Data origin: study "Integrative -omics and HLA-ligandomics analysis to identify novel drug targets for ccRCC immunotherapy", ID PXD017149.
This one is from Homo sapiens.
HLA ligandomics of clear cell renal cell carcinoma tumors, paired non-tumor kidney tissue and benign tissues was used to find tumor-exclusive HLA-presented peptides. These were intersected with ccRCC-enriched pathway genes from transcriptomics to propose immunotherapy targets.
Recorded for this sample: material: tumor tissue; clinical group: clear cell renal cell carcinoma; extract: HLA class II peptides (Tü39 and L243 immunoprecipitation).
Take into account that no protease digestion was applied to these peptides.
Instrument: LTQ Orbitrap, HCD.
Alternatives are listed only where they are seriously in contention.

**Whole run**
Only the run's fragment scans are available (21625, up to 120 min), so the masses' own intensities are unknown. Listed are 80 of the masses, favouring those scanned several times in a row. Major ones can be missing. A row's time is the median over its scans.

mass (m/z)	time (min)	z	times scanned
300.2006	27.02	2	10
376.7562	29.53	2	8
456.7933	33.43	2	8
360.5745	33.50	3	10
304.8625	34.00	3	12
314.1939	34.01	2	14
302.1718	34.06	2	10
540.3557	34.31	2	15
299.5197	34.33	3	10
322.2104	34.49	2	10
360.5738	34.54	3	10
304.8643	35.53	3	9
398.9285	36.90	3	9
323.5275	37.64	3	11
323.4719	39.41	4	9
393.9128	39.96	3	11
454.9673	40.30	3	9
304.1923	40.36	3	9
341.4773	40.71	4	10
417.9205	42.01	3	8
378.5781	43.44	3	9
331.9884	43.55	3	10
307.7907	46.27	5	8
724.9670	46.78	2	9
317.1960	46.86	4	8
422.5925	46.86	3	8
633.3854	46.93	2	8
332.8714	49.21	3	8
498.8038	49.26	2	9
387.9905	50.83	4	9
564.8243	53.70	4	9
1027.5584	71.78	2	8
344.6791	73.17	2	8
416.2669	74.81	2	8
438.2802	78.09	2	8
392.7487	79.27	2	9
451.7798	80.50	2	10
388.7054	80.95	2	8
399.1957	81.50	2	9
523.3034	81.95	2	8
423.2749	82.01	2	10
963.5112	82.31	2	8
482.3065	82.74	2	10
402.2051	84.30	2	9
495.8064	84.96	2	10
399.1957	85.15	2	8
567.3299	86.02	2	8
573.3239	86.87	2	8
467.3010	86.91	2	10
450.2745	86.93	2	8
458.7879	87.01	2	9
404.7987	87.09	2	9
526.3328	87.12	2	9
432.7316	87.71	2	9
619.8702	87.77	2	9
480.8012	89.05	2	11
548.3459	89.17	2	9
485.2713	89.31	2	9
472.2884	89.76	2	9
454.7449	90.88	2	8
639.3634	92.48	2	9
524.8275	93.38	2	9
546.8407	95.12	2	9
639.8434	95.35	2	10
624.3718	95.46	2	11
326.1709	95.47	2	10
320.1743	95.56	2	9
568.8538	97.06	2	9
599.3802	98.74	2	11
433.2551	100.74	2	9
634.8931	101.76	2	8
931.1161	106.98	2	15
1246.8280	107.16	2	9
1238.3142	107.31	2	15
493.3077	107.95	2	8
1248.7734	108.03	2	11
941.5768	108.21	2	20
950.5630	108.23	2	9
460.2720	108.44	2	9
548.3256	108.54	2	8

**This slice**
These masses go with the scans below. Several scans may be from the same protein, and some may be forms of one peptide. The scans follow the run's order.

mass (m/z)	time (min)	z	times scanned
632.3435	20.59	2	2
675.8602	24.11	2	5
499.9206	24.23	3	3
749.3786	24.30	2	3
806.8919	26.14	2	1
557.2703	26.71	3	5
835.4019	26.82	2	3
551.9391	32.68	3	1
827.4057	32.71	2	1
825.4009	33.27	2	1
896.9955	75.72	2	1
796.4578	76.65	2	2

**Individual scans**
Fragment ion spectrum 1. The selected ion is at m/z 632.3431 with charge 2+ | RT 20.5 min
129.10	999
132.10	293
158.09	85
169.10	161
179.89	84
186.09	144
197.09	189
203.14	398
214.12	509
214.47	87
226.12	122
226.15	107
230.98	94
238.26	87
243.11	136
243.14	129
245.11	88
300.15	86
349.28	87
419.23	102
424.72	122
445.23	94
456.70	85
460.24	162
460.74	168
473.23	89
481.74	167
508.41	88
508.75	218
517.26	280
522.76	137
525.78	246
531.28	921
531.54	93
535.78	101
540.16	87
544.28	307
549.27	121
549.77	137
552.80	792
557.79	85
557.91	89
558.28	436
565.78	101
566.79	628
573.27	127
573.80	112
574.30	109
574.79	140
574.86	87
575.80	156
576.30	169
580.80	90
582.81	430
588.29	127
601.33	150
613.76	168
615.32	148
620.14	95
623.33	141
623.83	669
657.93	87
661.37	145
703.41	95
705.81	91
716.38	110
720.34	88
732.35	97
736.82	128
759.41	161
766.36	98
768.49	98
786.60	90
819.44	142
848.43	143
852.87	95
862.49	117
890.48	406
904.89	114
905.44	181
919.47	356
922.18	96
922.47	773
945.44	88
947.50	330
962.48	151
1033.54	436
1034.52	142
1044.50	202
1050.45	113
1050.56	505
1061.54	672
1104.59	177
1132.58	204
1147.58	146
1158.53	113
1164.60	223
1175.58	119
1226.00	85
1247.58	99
Peaks accounted for: y1+ 132.10, internal-NA-CO 158.09, internal-NA 186.09, b2-NH3+ 197.09, y2+ 203.14, b2+ 214.12, internal-AGN 243.11, internal-NK 243.14, y3-NH3+ 300.15, y5+ 445.23, b10-NH3++ 522.76, y10++ 525.78, b10++ 531.28, b11-H2O++ 557.79, b11-NH3++ 558.28, b11++ 566.79, y11-H2O++ 573.80, y11-NH3++ 574.30, y11-NH3++ M+1 574.79, y11++ 582.81, parent-H2O++ 623.33, parent-NH3++ 623.83, b5+ 661.37, y8+ 759.41, b7+ 819.44, a8+ 862.49, b8+ 890.48, y9-NH3+ 905.44, y9+ 922.47, b9+ 947.50, y10-NH3+ 1033.54, y10-NH3+ M+1 1034.52, y10+ 1050.56, b10+ 1061.54, a11+ 1104.59, b11+ 1132.58, y11-NH3+ 1147.58, y11+ 1164.60
Match: VNKYRGTAGNAL 99%
Protein: Fibrinogen beta chain (FGB, P02675)

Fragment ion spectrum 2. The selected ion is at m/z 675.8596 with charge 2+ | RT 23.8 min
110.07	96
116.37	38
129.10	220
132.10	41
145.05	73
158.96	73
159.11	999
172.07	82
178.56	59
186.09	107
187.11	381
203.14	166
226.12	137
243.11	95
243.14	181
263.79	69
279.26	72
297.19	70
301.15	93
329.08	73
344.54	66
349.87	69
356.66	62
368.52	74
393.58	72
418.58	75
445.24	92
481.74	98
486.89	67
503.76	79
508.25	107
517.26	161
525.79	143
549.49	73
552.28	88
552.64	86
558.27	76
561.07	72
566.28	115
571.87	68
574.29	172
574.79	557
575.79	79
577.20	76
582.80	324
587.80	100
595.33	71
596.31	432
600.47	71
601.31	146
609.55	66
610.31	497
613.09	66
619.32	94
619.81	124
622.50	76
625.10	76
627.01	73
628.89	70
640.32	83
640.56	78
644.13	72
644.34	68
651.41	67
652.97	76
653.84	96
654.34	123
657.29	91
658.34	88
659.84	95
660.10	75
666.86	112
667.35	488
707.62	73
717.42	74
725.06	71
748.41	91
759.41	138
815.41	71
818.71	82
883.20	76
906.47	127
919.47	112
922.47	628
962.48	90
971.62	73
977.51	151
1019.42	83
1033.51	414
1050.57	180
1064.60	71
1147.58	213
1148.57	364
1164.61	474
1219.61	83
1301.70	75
Compared with scan 1, this peptide measures about 87.03 Da heavier. The peaks in common include scan 1's y2+, y5+, y8+, y9+, y10+, y10++, y11+ and y11++. Shifted by that mass: scan 1's b2+ to 301.15 (b3+ here), b5+ to 748.41 (b6+ here), b7+ to 906.47 (b8+ here), b8+ to 977.51 (b9+ here), b10+ to 1148.57 (b11+ here).
Peaks accounted for: y1+ 132.10, a2+ 159.11, internal-GN 172.07, internal-NA 186.09, b2+ 187.11, y2+ 203.14, internal-AGN 243.11, internal-NK 243.14, b3+ 301.15, y5+ 445.24, y10++ 525.79, b11-NH3++ 566.28, b5-H2O+ 574.29, b11++ 574.79, y11++ 582.80, b12-H2O++ 601.31, b12++ 610.31, parent-H2O++ 666.86, parent-NH3++ 667.35, b6+ 748.41, y8+ 759.41, b8+ 906.47, y9+ 922.47, b9+ 977.51, y10+ 1050.57, y11-NH3+ 1147.58, b11+ 1148.57, y11+ 1164.61, b12+ 1219.61
Match: SVNKYRGTAGNAL 99%
Protein: Fibrinogen beta chain (FGB, P02675)

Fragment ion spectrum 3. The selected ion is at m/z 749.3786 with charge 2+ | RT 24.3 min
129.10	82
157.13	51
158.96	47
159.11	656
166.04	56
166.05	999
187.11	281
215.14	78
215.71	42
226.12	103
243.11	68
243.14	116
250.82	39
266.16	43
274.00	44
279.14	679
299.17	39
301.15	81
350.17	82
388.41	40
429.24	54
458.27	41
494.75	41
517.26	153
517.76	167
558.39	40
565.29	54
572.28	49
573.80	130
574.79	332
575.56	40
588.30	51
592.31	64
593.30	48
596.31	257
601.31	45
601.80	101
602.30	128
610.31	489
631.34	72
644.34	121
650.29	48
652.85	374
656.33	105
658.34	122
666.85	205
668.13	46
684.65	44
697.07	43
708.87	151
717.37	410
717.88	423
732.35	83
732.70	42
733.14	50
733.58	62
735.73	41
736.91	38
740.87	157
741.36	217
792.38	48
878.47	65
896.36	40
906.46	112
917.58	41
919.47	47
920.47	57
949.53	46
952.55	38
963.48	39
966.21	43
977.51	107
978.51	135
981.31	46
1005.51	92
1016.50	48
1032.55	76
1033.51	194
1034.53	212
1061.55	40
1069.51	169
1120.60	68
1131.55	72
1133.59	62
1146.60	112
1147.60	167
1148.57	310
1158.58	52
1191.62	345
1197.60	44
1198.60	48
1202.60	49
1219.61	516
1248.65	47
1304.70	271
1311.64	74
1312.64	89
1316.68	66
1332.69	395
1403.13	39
Against scan 2, the neutral mass is about 147.04 Da heavier. The peaks in common include that scan's b2+, b3+, b9+, b11+, b11++, b12+ and b12++. Moved by the same mass: scan 2's y1+ to 279.14 (y2+ here), y2+ to 350.17 (y3+ here), y9+ to 1069.51 (y10+ here), y10+ to 1197.60 (y11+ here), y11+ to 1311.64 (y12+ here).
Peaks accounted for: a2+ 159.11, y1+ 166.05, b2+ 187.11, y2-CH4SO+ 215.14, internal-AGN 243.11, internal-NK 243.14, y2+ 279.14, internal-NAL 299.17, b3+ 301.15, y3+ 350.17, b4+ 429.24, b11++ 574.79, b5+ 592.31, b12-H2O++ 601.31, b12-NH3++ 601.80, b12-NH3++ M+1 602.30, b12++ 610.31, y12++ 656.33, b13-NH3++ 658.34, b13++ 666.85, parent-CH4SO++ 717.37, parent-CH4SO++ M+1 717.88, parent-NH3++ 740.87, parent-NH3++ M+1 741.36, a9+ 949.53, b9+ 977.51, y10-CH4SO+ 1005.51, b10+ 1034.53, y10+ 1069.51, b11-NH3+ 1131.55, y11-CH4SO+ 1133.59, b11+ 1148.57, a12+ 1191.62, y11+ 1197.60, y11+ M+1 1198.60, b12+ 1219.61, a13+ 1304.70, y12+ 1311.64, y12+ M+1 1312.64, b13+ 1332.69
Match: SVNKYRGTAGNALM(ox) 99%
Protein: Fibrinogen beta chain (FGB, P02675)

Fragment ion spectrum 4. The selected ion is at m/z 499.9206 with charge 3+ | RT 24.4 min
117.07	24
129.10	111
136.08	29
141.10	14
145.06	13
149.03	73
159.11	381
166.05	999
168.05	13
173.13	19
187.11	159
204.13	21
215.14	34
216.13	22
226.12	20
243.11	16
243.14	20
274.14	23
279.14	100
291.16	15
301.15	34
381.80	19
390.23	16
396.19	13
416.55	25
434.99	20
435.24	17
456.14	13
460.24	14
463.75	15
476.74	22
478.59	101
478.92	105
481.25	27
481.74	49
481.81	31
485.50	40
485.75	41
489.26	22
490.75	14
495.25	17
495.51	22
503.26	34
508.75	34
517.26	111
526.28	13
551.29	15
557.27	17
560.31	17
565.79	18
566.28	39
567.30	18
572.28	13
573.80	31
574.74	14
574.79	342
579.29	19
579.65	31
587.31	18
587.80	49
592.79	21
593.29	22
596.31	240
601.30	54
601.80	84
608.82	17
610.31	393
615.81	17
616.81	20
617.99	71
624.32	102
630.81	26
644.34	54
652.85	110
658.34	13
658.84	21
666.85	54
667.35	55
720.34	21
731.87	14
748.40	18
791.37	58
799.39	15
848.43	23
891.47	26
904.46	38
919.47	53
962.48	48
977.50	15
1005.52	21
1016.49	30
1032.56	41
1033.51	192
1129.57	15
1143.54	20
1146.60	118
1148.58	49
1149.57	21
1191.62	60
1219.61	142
Same neutral mass as scan 3, in a different charge state and at about the same time. The peaks in common include that scan's b9+, b11+, b11++, b12+, b12++, b13++, y1+ and y2+.
Peaks accounted for: imm Y 136.08, a2+ 159.11, y1+ 166.05, b2+ 187.11, y2-CH4SO+ 215.14, internal-AGN 243.11, internal-NK 243.14, y2+ 279.14, b3+ 301.15, parent-CH4SO+++ 478.59, parent-CH4SO+++ M+1 478.92, b9++ 489.26, b11-H2O++ 565.79, b11-NH3++ 566.28, b11++ 574.79, b12-H2O++ 601.30, b12-NH3++ 601.80, b12++ 610.31, b13-NH3++ 658.34, b13++ 666.85, b13++ M+1 667.35, b6+ 748.40, b9+ 977.50, b11+ 1148.58, b11+ M+1 1149.57, a12+ 1191.62, b12+ 1219.61
Match: SVNKYRGTAGNALM(ox) 99%
Protein: Fibrinogen beta chain (FGB, P02675)

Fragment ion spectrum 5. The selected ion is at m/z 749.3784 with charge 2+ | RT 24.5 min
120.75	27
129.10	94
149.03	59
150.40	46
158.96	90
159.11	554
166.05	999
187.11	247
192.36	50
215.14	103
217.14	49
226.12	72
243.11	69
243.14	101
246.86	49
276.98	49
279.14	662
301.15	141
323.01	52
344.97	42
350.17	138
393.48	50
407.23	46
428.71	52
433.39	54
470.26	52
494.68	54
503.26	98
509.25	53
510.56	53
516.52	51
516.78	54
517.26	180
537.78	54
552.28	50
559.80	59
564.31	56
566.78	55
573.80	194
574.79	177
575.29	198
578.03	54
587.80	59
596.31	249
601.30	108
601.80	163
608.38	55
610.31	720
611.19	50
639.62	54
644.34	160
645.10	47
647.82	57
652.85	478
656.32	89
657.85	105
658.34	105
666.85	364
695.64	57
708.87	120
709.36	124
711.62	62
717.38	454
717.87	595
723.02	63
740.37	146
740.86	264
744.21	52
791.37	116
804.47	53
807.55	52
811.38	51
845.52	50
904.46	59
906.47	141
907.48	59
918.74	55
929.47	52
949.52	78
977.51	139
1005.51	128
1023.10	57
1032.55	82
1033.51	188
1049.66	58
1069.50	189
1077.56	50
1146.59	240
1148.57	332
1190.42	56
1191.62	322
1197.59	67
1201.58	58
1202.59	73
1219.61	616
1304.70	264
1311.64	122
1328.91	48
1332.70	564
The same precursor as scan 3 and at about the same time. Shared peaks include that scan's b13++, y1+, y2+, y3+, y10+, y11+, y12+ and y12++.
Peaks accounted for: a2+ 159.11, y1+ 166.05, b2+ 187.11, y2-CH4SO+ 215.14, internal-AGN 243.11, internal-NK 243.14, y2+ 279.14, b3+ 301.15, y3+ 350.17, b10-NH3++ 509.25, b11++ 574.79, b11++ M+1 575.29, b12-H2O++ 601.30, b12-NH3++ 601.80, b12++ 610.31, y12++ 656.32, b13-H2O++ 657.85, b13-NH3++ 658.34, b13++ 666.85, parent-CH4SO++ 717.38, parent-CH4SO++ M+1 717.87, parent-H2O++ 740.37, parent-NH3++ 740.86, a9+ 949.52, b9+ 977.51, y10-CH4SO+ 1005.51, y10+ 1069.50, b11+ 1148.57, a12+ 1191.62, y11+ 1197.59, b12-NH3+ 1202.59, b12+ 1219.61, a13+ 1304.70, y12+ 1311.64, b13+ 1332.70
Match: SVNKYRGTAGNALM(ox) 99%
Protein: Fibrinogen beta chain (FGB, P02675)

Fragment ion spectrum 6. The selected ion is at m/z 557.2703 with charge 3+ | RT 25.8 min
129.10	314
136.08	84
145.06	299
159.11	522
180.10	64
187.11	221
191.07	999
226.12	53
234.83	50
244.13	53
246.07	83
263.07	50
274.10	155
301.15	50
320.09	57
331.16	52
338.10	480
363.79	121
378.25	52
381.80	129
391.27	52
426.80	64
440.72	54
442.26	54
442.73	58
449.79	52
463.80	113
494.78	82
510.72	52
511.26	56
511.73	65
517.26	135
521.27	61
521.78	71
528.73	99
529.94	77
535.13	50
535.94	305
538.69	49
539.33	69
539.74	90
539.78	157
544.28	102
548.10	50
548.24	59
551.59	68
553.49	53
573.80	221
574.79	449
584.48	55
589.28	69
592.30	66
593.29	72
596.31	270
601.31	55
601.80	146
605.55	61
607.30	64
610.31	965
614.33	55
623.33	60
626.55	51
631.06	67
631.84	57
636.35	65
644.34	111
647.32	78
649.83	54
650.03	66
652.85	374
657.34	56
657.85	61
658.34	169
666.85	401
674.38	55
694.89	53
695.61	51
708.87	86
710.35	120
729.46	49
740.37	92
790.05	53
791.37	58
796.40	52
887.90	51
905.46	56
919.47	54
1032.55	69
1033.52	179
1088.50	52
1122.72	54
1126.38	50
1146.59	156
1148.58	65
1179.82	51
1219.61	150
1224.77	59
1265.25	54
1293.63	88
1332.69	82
Compared with scan 3, this peptide measures about 172.05 Da heavier. Shared peaks include that scan's b2+, b3+, b11+, b11++, b12+, b12++, b13+ and b13++. Shifted by that mass: scan 3's y1+ to 338.10 (y3+ here).
Peaks accounted for: imm Y 136.08, a2+ 159.11, b2+ 187.11, y2+ 191.07, internal-M(ox)D 263.07, y3-CH4SO+ 274.10, b3+ 301.15, y3-H2O+ 320.09, y3+ 338.10, parent-CH4SO+++ 535.94, parent-NH3+++ 551.59, b11++ 574.79, b12-H2O++ 601.31, b12-NH3++ 601.80, b12++ 610.31, b13-H2O++ 657.85, b13-NH3++ 658.34, b13++ 666.85, b14++ 740.37, b11+ 1148.58, b12+ 1219.61, b13+ 1332.69
Match: SVNKYRGTAGNALM(ox)DG 90%
Protein: Fibrinogen beta chain (FGB, P02675)

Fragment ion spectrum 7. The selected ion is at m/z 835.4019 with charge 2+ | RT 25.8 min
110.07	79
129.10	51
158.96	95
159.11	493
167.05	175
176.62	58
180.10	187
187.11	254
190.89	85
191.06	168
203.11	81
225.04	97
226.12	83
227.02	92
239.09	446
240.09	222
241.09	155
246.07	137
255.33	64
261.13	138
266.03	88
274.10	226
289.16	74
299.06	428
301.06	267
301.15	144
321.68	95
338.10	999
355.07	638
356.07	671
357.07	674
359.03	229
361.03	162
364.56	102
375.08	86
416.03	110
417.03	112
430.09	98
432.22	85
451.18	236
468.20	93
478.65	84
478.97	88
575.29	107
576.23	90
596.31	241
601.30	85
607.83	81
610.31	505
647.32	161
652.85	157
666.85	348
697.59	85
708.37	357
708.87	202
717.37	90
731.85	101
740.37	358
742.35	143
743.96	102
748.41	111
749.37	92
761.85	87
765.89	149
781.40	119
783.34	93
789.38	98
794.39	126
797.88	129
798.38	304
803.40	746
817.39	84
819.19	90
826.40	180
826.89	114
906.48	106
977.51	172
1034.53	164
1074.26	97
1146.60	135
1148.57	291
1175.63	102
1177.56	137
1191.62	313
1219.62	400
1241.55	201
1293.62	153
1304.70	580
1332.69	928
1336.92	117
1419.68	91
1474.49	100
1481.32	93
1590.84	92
The same neutral mass as scan 6, at another charge and at about the same time. Recurring here: that scan's b11+, b12+, b12++, b13+, b13++, b14++, y2+ and y3+.
Peaks accounted for: a2+ 159.11, b2+ 187.11, y2+ 191.06, y3-CH4SO+ 274.10, b3+ 301.15, y3+ 338.10, y4+ 451.18, b12-H2O++ 601.30, b12++ 610.31, b13++ 666.85, b14-NH3++ 731.85, b14++ 740.37, y14++ 742.35, b6+ 748.41, b15-NH3++ 789.38, b15++ 797.88, parent-CH4SO++ 803.40, parent-NH3++ 826.89, b8+ 906.48, b9+ 977.51, b10+ 1034.53, b11+ 1148.57, y12-CH4SO+ 1177.56, a12+ 1191.62, b12+ 1219.62, y12+ 1241.55, a13+ 1304.70, b13+ 1332.69, y14-CH4SO+ 1419.68
Match: SVNKYRGTAGNALM(ox)DG 99%
Protein: Fibrinogen beta chain (FGB, P02675)

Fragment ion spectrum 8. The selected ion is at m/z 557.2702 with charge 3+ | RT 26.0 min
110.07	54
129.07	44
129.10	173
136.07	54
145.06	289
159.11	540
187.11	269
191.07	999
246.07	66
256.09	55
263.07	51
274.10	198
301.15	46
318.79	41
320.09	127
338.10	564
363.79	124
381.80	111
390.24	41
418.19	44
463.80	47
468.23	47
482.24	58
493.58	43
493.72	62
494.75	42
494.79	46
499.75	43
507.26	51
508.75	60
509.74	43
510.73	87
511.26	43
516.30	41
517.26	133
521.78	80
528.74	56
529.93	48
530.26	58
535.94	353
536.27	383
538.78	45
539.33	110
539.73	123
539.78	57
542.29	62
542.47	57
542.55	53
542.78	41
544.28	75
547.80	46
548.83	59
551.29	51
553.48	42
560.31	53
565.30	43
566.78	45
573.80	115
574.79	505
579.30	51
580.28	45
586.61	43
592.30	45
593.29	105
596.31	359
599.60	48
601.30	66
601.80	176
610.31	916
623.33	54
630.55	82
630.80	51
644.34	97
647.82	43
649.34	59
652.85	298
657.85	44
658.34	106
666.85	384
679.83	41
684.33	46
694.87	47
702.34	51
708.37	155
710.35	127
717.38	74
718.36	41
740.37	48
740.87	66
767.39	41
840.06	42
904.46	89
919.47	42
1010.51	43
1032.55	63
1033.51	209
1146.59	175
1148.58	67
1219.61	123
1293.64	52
Same precursor as scan 6 and at about the same time. Shared peaks include scan 6's b11+, b11++, b12+, b12++, b13++, b14++, y2+ and y3+.
Peaks accounted for: internal-AG 129.07, imm Y 136.07, a2+ 159.11, b2+ 187.11, y2+ 191.07, internal-M(ox)D 263.07, y3-CH4SO+ 274.10, b3+ 301.15, y3-H2O+ 320.09, y3+ 338.10, parent-CH4SO+++ 535.94, parent-CH4SO+++ M+1 536.27, b11++ 574.79, b5+ 592.30, b12-H2O++ 601.30, b12-NH3++ 601.80, b12++ 610.31, b13-H2O++ 657.85, b13-NH3++ 658.34, b13++ 666.85, b14++ 740.37, b14++ M+1 740.87, b11+ 1148.58, b12+ 1219.61
Match: SVNKYRGTAGNALM(ox)DG 90%
Protein: Fibrinogen beta chain (FGB, P02675)

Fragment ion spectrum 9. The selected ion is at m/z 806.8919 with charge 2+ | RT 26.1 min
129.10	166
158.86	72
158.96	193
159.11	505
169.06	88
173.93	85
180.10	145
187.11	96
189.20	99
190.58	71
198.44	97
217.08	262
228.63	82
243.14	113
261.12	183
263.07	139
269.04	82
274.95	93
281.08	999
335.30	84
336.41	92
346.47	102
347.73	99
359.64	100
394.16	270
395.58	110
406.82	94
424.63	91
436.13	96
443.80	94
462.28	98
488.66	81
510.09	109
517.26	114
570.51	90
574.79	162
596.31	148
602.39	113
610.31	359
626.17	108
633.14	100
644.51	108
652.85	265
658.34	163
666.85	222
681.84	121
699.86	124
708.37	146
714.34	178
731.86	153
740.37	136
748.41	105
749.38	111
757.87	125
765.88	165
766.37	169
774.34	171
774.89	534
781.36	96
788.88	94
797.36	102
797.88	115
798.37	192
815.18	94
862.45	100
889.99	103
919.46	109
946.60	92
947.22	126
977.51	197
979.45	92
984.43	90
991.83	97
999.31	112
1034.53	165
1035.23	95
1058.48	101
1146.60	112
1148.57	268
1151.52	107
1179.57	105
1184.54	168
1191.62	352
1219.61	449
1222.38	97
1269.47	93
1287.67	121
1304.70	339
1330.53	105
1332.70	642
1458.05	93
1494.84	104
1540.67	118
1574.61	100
Relative to scan 8, this peptide measures about 57.02 Da lighter. The peaks in common include that scan's b2+, b11+, b11++, b12+, b12++, b13++ and b14++. Moved by the same mass: that scan's y3+ to 281.08 (y2+ here).
Peaks accounted for: a2+ 159.11, b2+ 187.11, y2-CH4SO+ 217.08, y2-H2O+ 263.07, y2+ 281.08, y3+ 394.16, b11++ 574.79, b12++ 610.31, b13-NH3++ 658.34, b13++ 666.85, b14-NH3++ 731.86, b14++ 740.37, b6+ 748.41, parent-CH4SO++ 774.89, parent-H2O++ 797.88, parent-NH3++ 798.37, b9+ 977.51, b10+ 1034.53, b11+ 1148.57, y11+ 1184.54, a12+ 1191.62, b12+ 1219.61, a13+ 1304.70, b13+ 1332.70
Match: SVNKYRGTAGNALM(ox)D 99%
Protein: Fibrinogen beta chain (FGB, P02675)

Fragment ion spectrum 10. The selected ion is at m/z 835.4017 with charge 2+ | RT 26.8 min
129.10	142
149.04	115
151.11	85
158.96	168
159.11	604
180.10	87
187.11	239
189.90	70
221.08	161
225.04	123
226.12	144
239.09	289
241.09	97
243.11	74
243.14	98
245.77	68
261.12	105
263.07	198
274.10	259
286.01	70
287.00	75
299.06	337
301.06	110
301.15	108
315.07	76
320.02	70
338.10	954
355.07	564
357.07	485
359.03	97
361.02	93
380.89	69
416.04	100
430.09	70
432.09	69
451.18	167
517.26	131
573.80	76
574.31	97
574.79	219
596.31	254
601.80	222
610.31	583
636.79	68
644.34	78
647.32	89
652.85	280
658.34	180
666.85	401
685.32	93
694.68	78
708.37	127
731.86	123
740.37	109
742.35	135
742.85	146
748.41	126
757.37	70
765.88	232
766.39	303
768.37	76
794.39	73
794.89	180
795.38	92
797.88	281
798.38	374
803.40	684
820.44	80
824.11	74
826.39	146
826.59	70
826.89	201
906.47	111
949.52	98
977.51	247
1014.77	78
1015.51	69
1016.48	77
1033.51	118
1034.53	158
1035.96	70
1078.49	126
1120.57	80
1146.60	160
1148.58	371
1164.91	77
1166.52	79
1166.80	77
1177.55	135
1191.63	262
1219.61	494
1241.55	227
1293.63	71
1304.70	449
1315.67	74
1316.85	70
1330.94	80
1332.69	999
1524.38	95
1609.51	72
Same neutral mass as scan 8, in a different charge state. Shared peaks include that scan's b3+, b11+, b11++, b12+, b12++, b13++, b14++ and y3+.
Peaks accounted for: a2+ 159.11, b2+ 187.11, internal-AGN 243.11, internal-NK 243.14, internal-LM(ox) 261.12, internal-M(ox)D 263.07, y3-CH4SO+ 274.10, b3+ 301.15, y3+ 338.10, y4+ 451.18, b11++ 574.79, b12-NH3++ 601.80, b12++ 610.31, b13-NH3++ 658.34, b13++ 666.85, y13++ 685.32, b14-NH3++ 731.86, b14++ 740.37, y14++ 742.35, y14++ M+1 742.85, b6+ 748.41, b15++ 797.88, b15++ M+1 798.38, parent-CH4SO++ 803.40, parent-H2O++ 826.39, parent-NH3++ 826.89, b8+ 906.47, a9+ 949.52, b9+ 977.51, b10+ 1034.53, y11+ 1078.49, a11+ 1120.57, b11+ 1148.58, y12-CH4SO+ 1177.55, a12+ 1191.63, b12+ 1219.61, y12+ 1241.55, a13+ 1304.70, b13-NH3+ 1315.67, b13+ 1332.69
Match: SVNKYRGTAGNALM(ox)DG 99%
Protein: Fibrinogen beta chain (FGB, P02675)

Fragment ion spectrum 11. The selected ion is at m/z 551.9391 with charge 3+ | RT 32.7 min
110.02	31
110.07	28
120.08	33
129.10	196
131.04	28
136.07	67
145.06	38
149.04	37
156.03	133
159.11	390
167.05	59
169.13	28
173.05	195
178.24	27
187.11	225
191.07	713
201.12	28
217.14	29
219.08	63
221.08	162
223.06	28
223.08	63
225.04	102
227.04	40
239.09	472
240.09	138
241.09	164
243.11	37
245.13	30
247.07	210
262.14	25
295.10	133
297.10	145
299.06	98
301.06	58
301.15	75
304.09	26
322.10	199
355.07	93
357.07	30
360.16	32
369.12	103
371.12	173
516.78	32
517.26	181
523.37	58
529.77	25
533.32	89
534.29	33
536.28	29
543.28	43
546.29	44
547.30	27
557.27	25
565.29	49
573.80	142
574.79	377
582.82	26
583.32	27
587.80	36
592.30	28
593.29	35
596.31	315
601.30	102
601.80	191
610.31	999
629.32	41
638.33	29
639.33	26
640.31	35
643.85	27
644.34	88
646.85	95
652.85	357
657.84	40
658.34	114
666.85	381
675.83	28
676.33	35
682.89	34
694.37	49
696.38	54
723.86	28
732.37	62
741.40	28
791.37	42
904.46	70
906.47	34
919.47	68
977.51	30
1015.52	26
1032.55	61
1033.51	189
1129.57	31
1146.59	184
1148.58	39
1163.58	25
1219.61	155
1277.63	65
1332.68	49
Compared with scan 8, the neutral mass is about 15.99 Da lighter. Shared peaks include that scan's b3+, b5+, b11+, b11++, b12+, b12++, b13++ and y2+. Shifted by that mass, divided by the ion's charge: that scan's b14++ to 732.37, y3+ to 322.10.
Peaks accounted for: imm Y 136.07, a2+ 159.11, y2-H2O+ 173.05, b2+ 187.11, y2+ 191.07, internal-LM-CO 217.14, internal-MD-CO 219.08, internal-AGN 243.11, internal-LM 245.13, internal-MD 247.07, b3+ 301.15, y3-H2O+ 304.09, y3+ 322.10, internal-LMD 360.16, b11++ 574.79, b5+ 592.30, b12-H2O++ 601.30, b12-NH3++ 601.80, b12++ 610.31, b13-H2O++ 657.84, b13-NH3++ 658.34, b13++ 666.85, b14-NH3++ 723.86, b14++ 732.37, b8+ 906.47, b9+ 977.51, b11+ 1148.58, b12+ 1219.61, b13+ 1332.68
Match: SVNKYRGTAGNALMDG 99%
Protein: Fibrinogen beta chain (FGB, P02675)

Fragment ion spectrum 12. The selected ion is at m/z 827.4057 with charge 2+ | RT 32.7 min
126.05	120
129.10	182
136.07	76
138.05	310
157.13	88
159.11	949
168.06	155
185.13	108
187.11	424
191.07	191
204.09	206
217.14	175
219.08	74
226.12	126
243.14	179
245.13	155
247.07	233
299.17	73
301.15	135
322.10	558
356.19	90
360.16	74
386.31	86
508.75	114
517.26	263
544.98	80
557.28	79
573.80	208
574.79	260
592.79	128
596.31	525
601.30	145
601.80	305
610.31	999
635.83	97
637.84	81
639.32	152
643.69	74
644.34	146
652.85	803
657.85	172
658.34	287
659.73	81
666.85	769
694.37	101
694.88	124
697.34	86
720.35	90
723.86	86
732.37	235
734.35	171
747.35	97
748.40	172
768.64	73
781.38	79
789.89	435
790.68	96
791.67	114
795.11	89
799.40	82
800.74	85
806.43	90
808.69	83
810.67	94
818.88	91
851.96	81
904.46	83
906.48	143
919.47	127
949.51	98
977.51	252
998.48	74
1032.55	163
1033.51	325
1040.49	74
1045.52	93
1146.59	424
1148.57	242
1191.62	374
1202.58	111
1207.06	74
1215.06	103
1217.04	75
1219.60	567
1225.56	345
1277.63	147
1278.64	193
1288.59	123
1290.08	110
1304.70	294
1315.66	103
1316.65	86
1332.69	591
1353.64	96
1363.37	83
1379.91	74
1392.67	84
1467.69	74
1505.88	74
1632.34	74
The same neutral mass as scan 11, at another charge and at about the same time. The peaks in common include that scan's b11++, b12+, b12++, b13+, b13++, b14++, y2+ and y3+.
Peaks accounted for: imm Y 136.07, internal-AL-CO 157.13, a2+ 159.11, internal-AL 185.13, b2+ 187.11, y2+ 191.07, internal-LM-CO 217.14, internal-MD-CO 219.08, internal-NK 243.14, internal-LM 245.13, internal-MD 247.07, internal-NAL 299.17, b3+ 301.15, y3+ 322.10, internal-GNAL 356.19, internal-LMD 360.16, b11++ 574.79, b12-H2O++ 601.30, b12-NH3++ 601.80, b12++ 610.31, b13-H2O++ 657.85, b13-NH3++ 658.34, b13++ 666.85, b14-NH3++ 723.86, b14++ 732.37, y14++ 734.35, b6+ 748.40, b15-NH3++ 781.38, b15++ 789.89, parent-NH3++ 818.88, b8+ 906.48, a9+ 949.51, b9+ 977.51, b11+ 1148.57, a12+ 1191.62, b12-NH3+ 1202.58, b12+ 1219.60, y12+ 1225.56, a13+ 1304.70, b13-NH3+ 1315.66, b13-NH3+ M+1 1316.65, b13+ 1332.69, y14+ 1467.69
Match: SVNKYRGTAGNALMDG 99%
Protein: Fibrinogen beta chain (FGB, P02675)

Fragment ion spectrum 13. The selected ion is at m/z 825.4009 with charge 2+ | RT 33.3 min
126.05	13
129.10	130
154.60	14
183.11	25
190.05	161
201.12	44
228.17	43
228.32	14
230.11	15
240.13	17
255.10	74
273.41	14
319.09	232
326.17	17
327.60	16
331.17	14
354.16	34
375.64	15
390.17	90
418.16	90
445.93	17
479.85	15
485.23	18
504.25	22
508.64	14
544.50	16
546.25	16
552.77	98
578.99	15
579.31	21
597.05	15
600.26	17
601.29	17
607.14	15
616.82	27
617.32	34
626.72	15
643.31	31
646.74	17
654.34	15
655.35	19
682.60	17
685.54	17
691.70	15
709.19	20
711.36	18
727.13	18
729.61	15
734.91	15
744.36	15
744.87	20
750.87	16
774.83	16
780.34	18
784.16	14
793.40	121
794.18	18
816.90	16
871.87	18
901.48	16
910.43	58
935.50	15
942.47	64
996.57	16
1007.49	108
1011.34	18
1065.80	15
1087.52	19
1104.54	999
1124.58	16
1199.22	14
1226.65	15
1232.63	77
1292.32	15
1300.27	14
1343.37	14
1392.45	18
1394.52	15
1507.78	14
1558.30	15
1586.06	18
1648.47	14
Peaks accounted for: b1+ 190.05, internal-VK 228.17, b2-CH4SO+ 255.10, b2+ 319.09, b3-CH4SO+ 354.16, a3+ 390.17, b3+ 418.16, y10++ 504.25, b4+ 546.25, y11++ 552.77, b5-CH4SO+ 579.31, y6+ 600.26, y12++ 616.82, y12++ M+1 617.32, b5+ 643.31, b13++ 744.36, b13++ M+1 744.87, parent-CH4SO++ 793.40, y9+ 910.43, y10+ 1007.49, y11+ 1104.54, y12+ 1232.63
Match: (ac)-M(ox)EVKPPPGRPQPDSG 99%
Protein: Heterogeneous nuclear ribonucleoprotein A3 (HNRNPA3, P51991)

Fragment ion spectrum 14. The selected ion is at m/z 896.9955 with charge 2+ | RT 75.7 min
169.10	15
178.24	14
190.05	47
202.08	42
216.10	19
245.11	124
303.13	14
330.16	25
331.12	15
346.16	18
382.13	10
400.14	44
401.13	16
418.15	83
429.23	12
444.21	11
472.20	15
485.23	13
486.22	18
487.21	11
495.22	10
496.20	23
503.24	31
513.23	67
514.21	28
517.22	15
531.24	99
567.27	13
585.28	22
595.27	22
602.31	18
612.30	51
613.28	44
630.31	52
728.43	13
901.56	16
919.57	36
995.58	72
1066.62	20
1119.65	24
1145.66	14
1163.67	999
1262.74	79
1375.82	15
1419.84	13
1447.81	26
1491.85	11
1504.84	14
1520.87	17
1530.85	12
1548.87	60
Peaks accounted for: internal-PA 169.10, b2+ 202.08, internal-NT 216.10, y2+ 245.11, b3+ 303.13, internal-TDL 330.16, internal-NTD 331.12, y3+ 346.16, b4-H2O+ 400.14, b4-NH3+ 401.13, b4+ 418.15, internal-TDLV 429.23, internal-NTDL 444.21, a5+ 503.24, b5-H2O+ 513.23, b5-NH3+ 514.21, b5+ 531.24, a6+ 602.31, b6-H2O+ 612.30, b6-NH3+ 613.28, b6+ 630.31, y6+ 728.43, y9+ 995.58, y10+ 1066.62, y11-H2O+ 1145.66, y11+ 1163.67, y12+ 1262.74, y13+ 1375.82, a14+ 1419.84, b14+ 1447.81, a15+ 1520.87, b15-H2O+ 1530.85, b15+ 1548.87
Match: SNTDLVPAPAVRILTPE 99%
Protein: Growth/differentiation factor 15 (GDF15, Q99988)

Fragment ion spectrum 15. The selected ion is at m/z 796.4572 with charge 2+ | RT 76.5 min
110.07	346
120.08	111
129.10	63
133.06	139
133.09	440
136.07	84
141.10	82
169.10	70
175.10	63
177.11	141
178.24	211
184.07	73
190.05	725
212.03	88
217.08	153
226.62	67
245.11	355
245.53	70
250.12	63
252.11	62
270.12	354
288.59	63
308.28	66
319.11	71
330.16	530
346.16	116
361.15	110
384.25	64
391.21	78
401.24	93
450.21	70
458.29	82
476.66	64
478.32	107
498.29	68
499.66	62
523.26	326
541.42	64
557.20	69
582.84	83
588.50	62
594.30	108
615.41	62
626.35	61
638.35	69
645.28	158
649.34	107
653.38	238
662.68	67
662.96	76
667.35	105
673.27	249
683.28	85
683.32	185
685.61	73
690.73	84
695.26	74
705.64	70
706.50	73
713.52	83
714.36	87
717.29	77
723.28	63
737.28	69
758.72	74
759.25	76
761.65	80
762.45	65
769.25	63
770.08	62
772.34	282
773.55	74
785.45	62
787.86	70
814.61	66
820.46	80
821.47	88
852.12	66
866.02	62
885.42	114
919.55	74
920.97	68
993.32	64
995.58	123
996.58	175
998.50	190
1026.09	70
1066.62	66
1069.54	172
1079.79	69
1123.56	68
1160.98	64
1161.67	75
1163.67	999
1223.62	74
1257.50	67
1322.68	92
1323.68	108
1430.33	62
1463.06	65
Against scan 14, the neutral mass is about 201.08 Da lighter. Shared peaks include scan 14's y2+, y3+, y9+, y10+ and y11+. Moved by the same mass: that scan's b4+ to 217.08 (b2+ here), b5+ to 330.16 (b3+ here).
Peaks accounted for: b2+ 217.08, y2+ 245.11, b3+ 330.16, y3+ 346.16, y9++ 498.29, y9+ 995.58, y10+ 1066.62, y11+ 1163.67
Match: TDLVPAPAVRILTPE 99%
Protein: Growth/differentiation factor 15 (GDF15, Q99988)

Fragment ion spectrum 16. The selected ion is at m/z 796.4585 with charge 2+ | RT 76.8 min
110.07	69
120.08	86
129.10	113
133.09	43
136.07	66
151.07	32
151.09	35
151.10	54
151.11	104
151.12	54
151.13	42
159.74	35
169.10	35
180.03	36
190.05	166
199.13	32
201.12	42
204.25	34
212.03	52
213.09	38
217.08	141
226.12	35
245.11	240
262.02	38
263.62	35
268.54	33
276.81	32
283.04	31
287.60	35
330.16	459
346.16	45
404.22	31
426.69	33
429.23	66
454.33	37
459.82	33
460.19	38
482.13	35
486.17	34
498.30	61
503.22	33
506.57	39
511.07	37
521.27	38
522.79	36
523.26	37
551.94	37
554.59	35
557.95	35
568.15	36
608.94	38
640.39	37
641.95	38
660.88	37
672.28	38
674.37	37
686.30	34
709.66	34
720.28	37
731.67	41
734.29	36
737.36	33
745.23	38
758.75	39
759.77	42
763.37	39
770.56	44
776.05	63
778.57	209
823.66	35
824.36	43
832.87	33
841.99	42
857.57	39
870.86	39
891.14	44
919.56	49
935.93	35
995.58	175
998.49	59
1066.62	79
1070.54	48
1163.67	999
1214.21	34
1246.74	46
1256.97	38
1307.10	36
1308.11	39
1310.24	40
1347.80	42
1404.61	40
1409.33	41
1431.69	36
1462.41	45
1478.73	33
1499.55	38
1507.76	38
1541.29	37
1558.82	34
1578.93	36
The same precursor as scan 15 and at about the same time. The peaks in common include scan 15's b2+, b3+, y2+, y3+, y9+, y9++, y10+ and y11+.
Peaks accounted for: b2+ 217.08, y2+ 245.11, b3+ 330.16, y3+ 346.16, b4+ 429.23, y9++ 498.30, y9+ 995.58, y10+ 1066.62, y11+ 1163.67, b12+ 1246.74, b13+ 1347.80
Match: TDLVPAPAVRILTPE 99%
Protein: Growth/differentiation factor 15 (GDF15, Q99988)

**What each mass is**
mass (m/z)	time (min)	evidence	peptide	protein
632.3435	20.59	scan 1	VNKYRGTAGNAL	FGB
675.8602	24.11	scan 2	SVNKYRGTAGNAL	FGB
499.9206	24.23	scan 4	SVNKYRGTAGNALM(ox)	FGB
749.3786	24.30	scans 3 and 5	SVNKYRGTAGNALM(ox)	FGB
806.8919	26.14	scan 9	SVNKYRGTAGNALM(ox)D	FGB
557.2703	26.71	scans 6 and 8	SVNKYRGTAGNALM(ox)DG	FGB
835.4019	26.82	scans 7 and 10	SVNKYRGTAGNALM(ox)DG	FGB
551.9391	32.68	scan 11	SVNKYRGTAGNALMDG	FGB
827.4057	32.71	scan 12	SVNKYRGTAGNALMDG	FGB
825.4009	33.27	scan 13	(ac)-M(ox)EVKPPPGRPQPDSG	HNRNPA3
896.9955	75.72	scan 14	SNTDLVPAPAVRILTPE	GDF15
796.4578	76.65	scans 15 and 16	TDLVPAPAVRILTPE	GDF15

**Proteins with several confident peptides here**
- Scans 1, 2, 3, 4, 5, 6, 7, 8, 9, 10, 11 and 12: 5 peptides of Fibrinogen beta chain (FGB, P02675). These scans cover residues 371-386 of its 491 residues.
- Scans 14, 15 and 16: 2 peptides of Growth/differentiation factor 15 (GDF15, Q99988). These scans cover residues 76-92 of its 308 residues.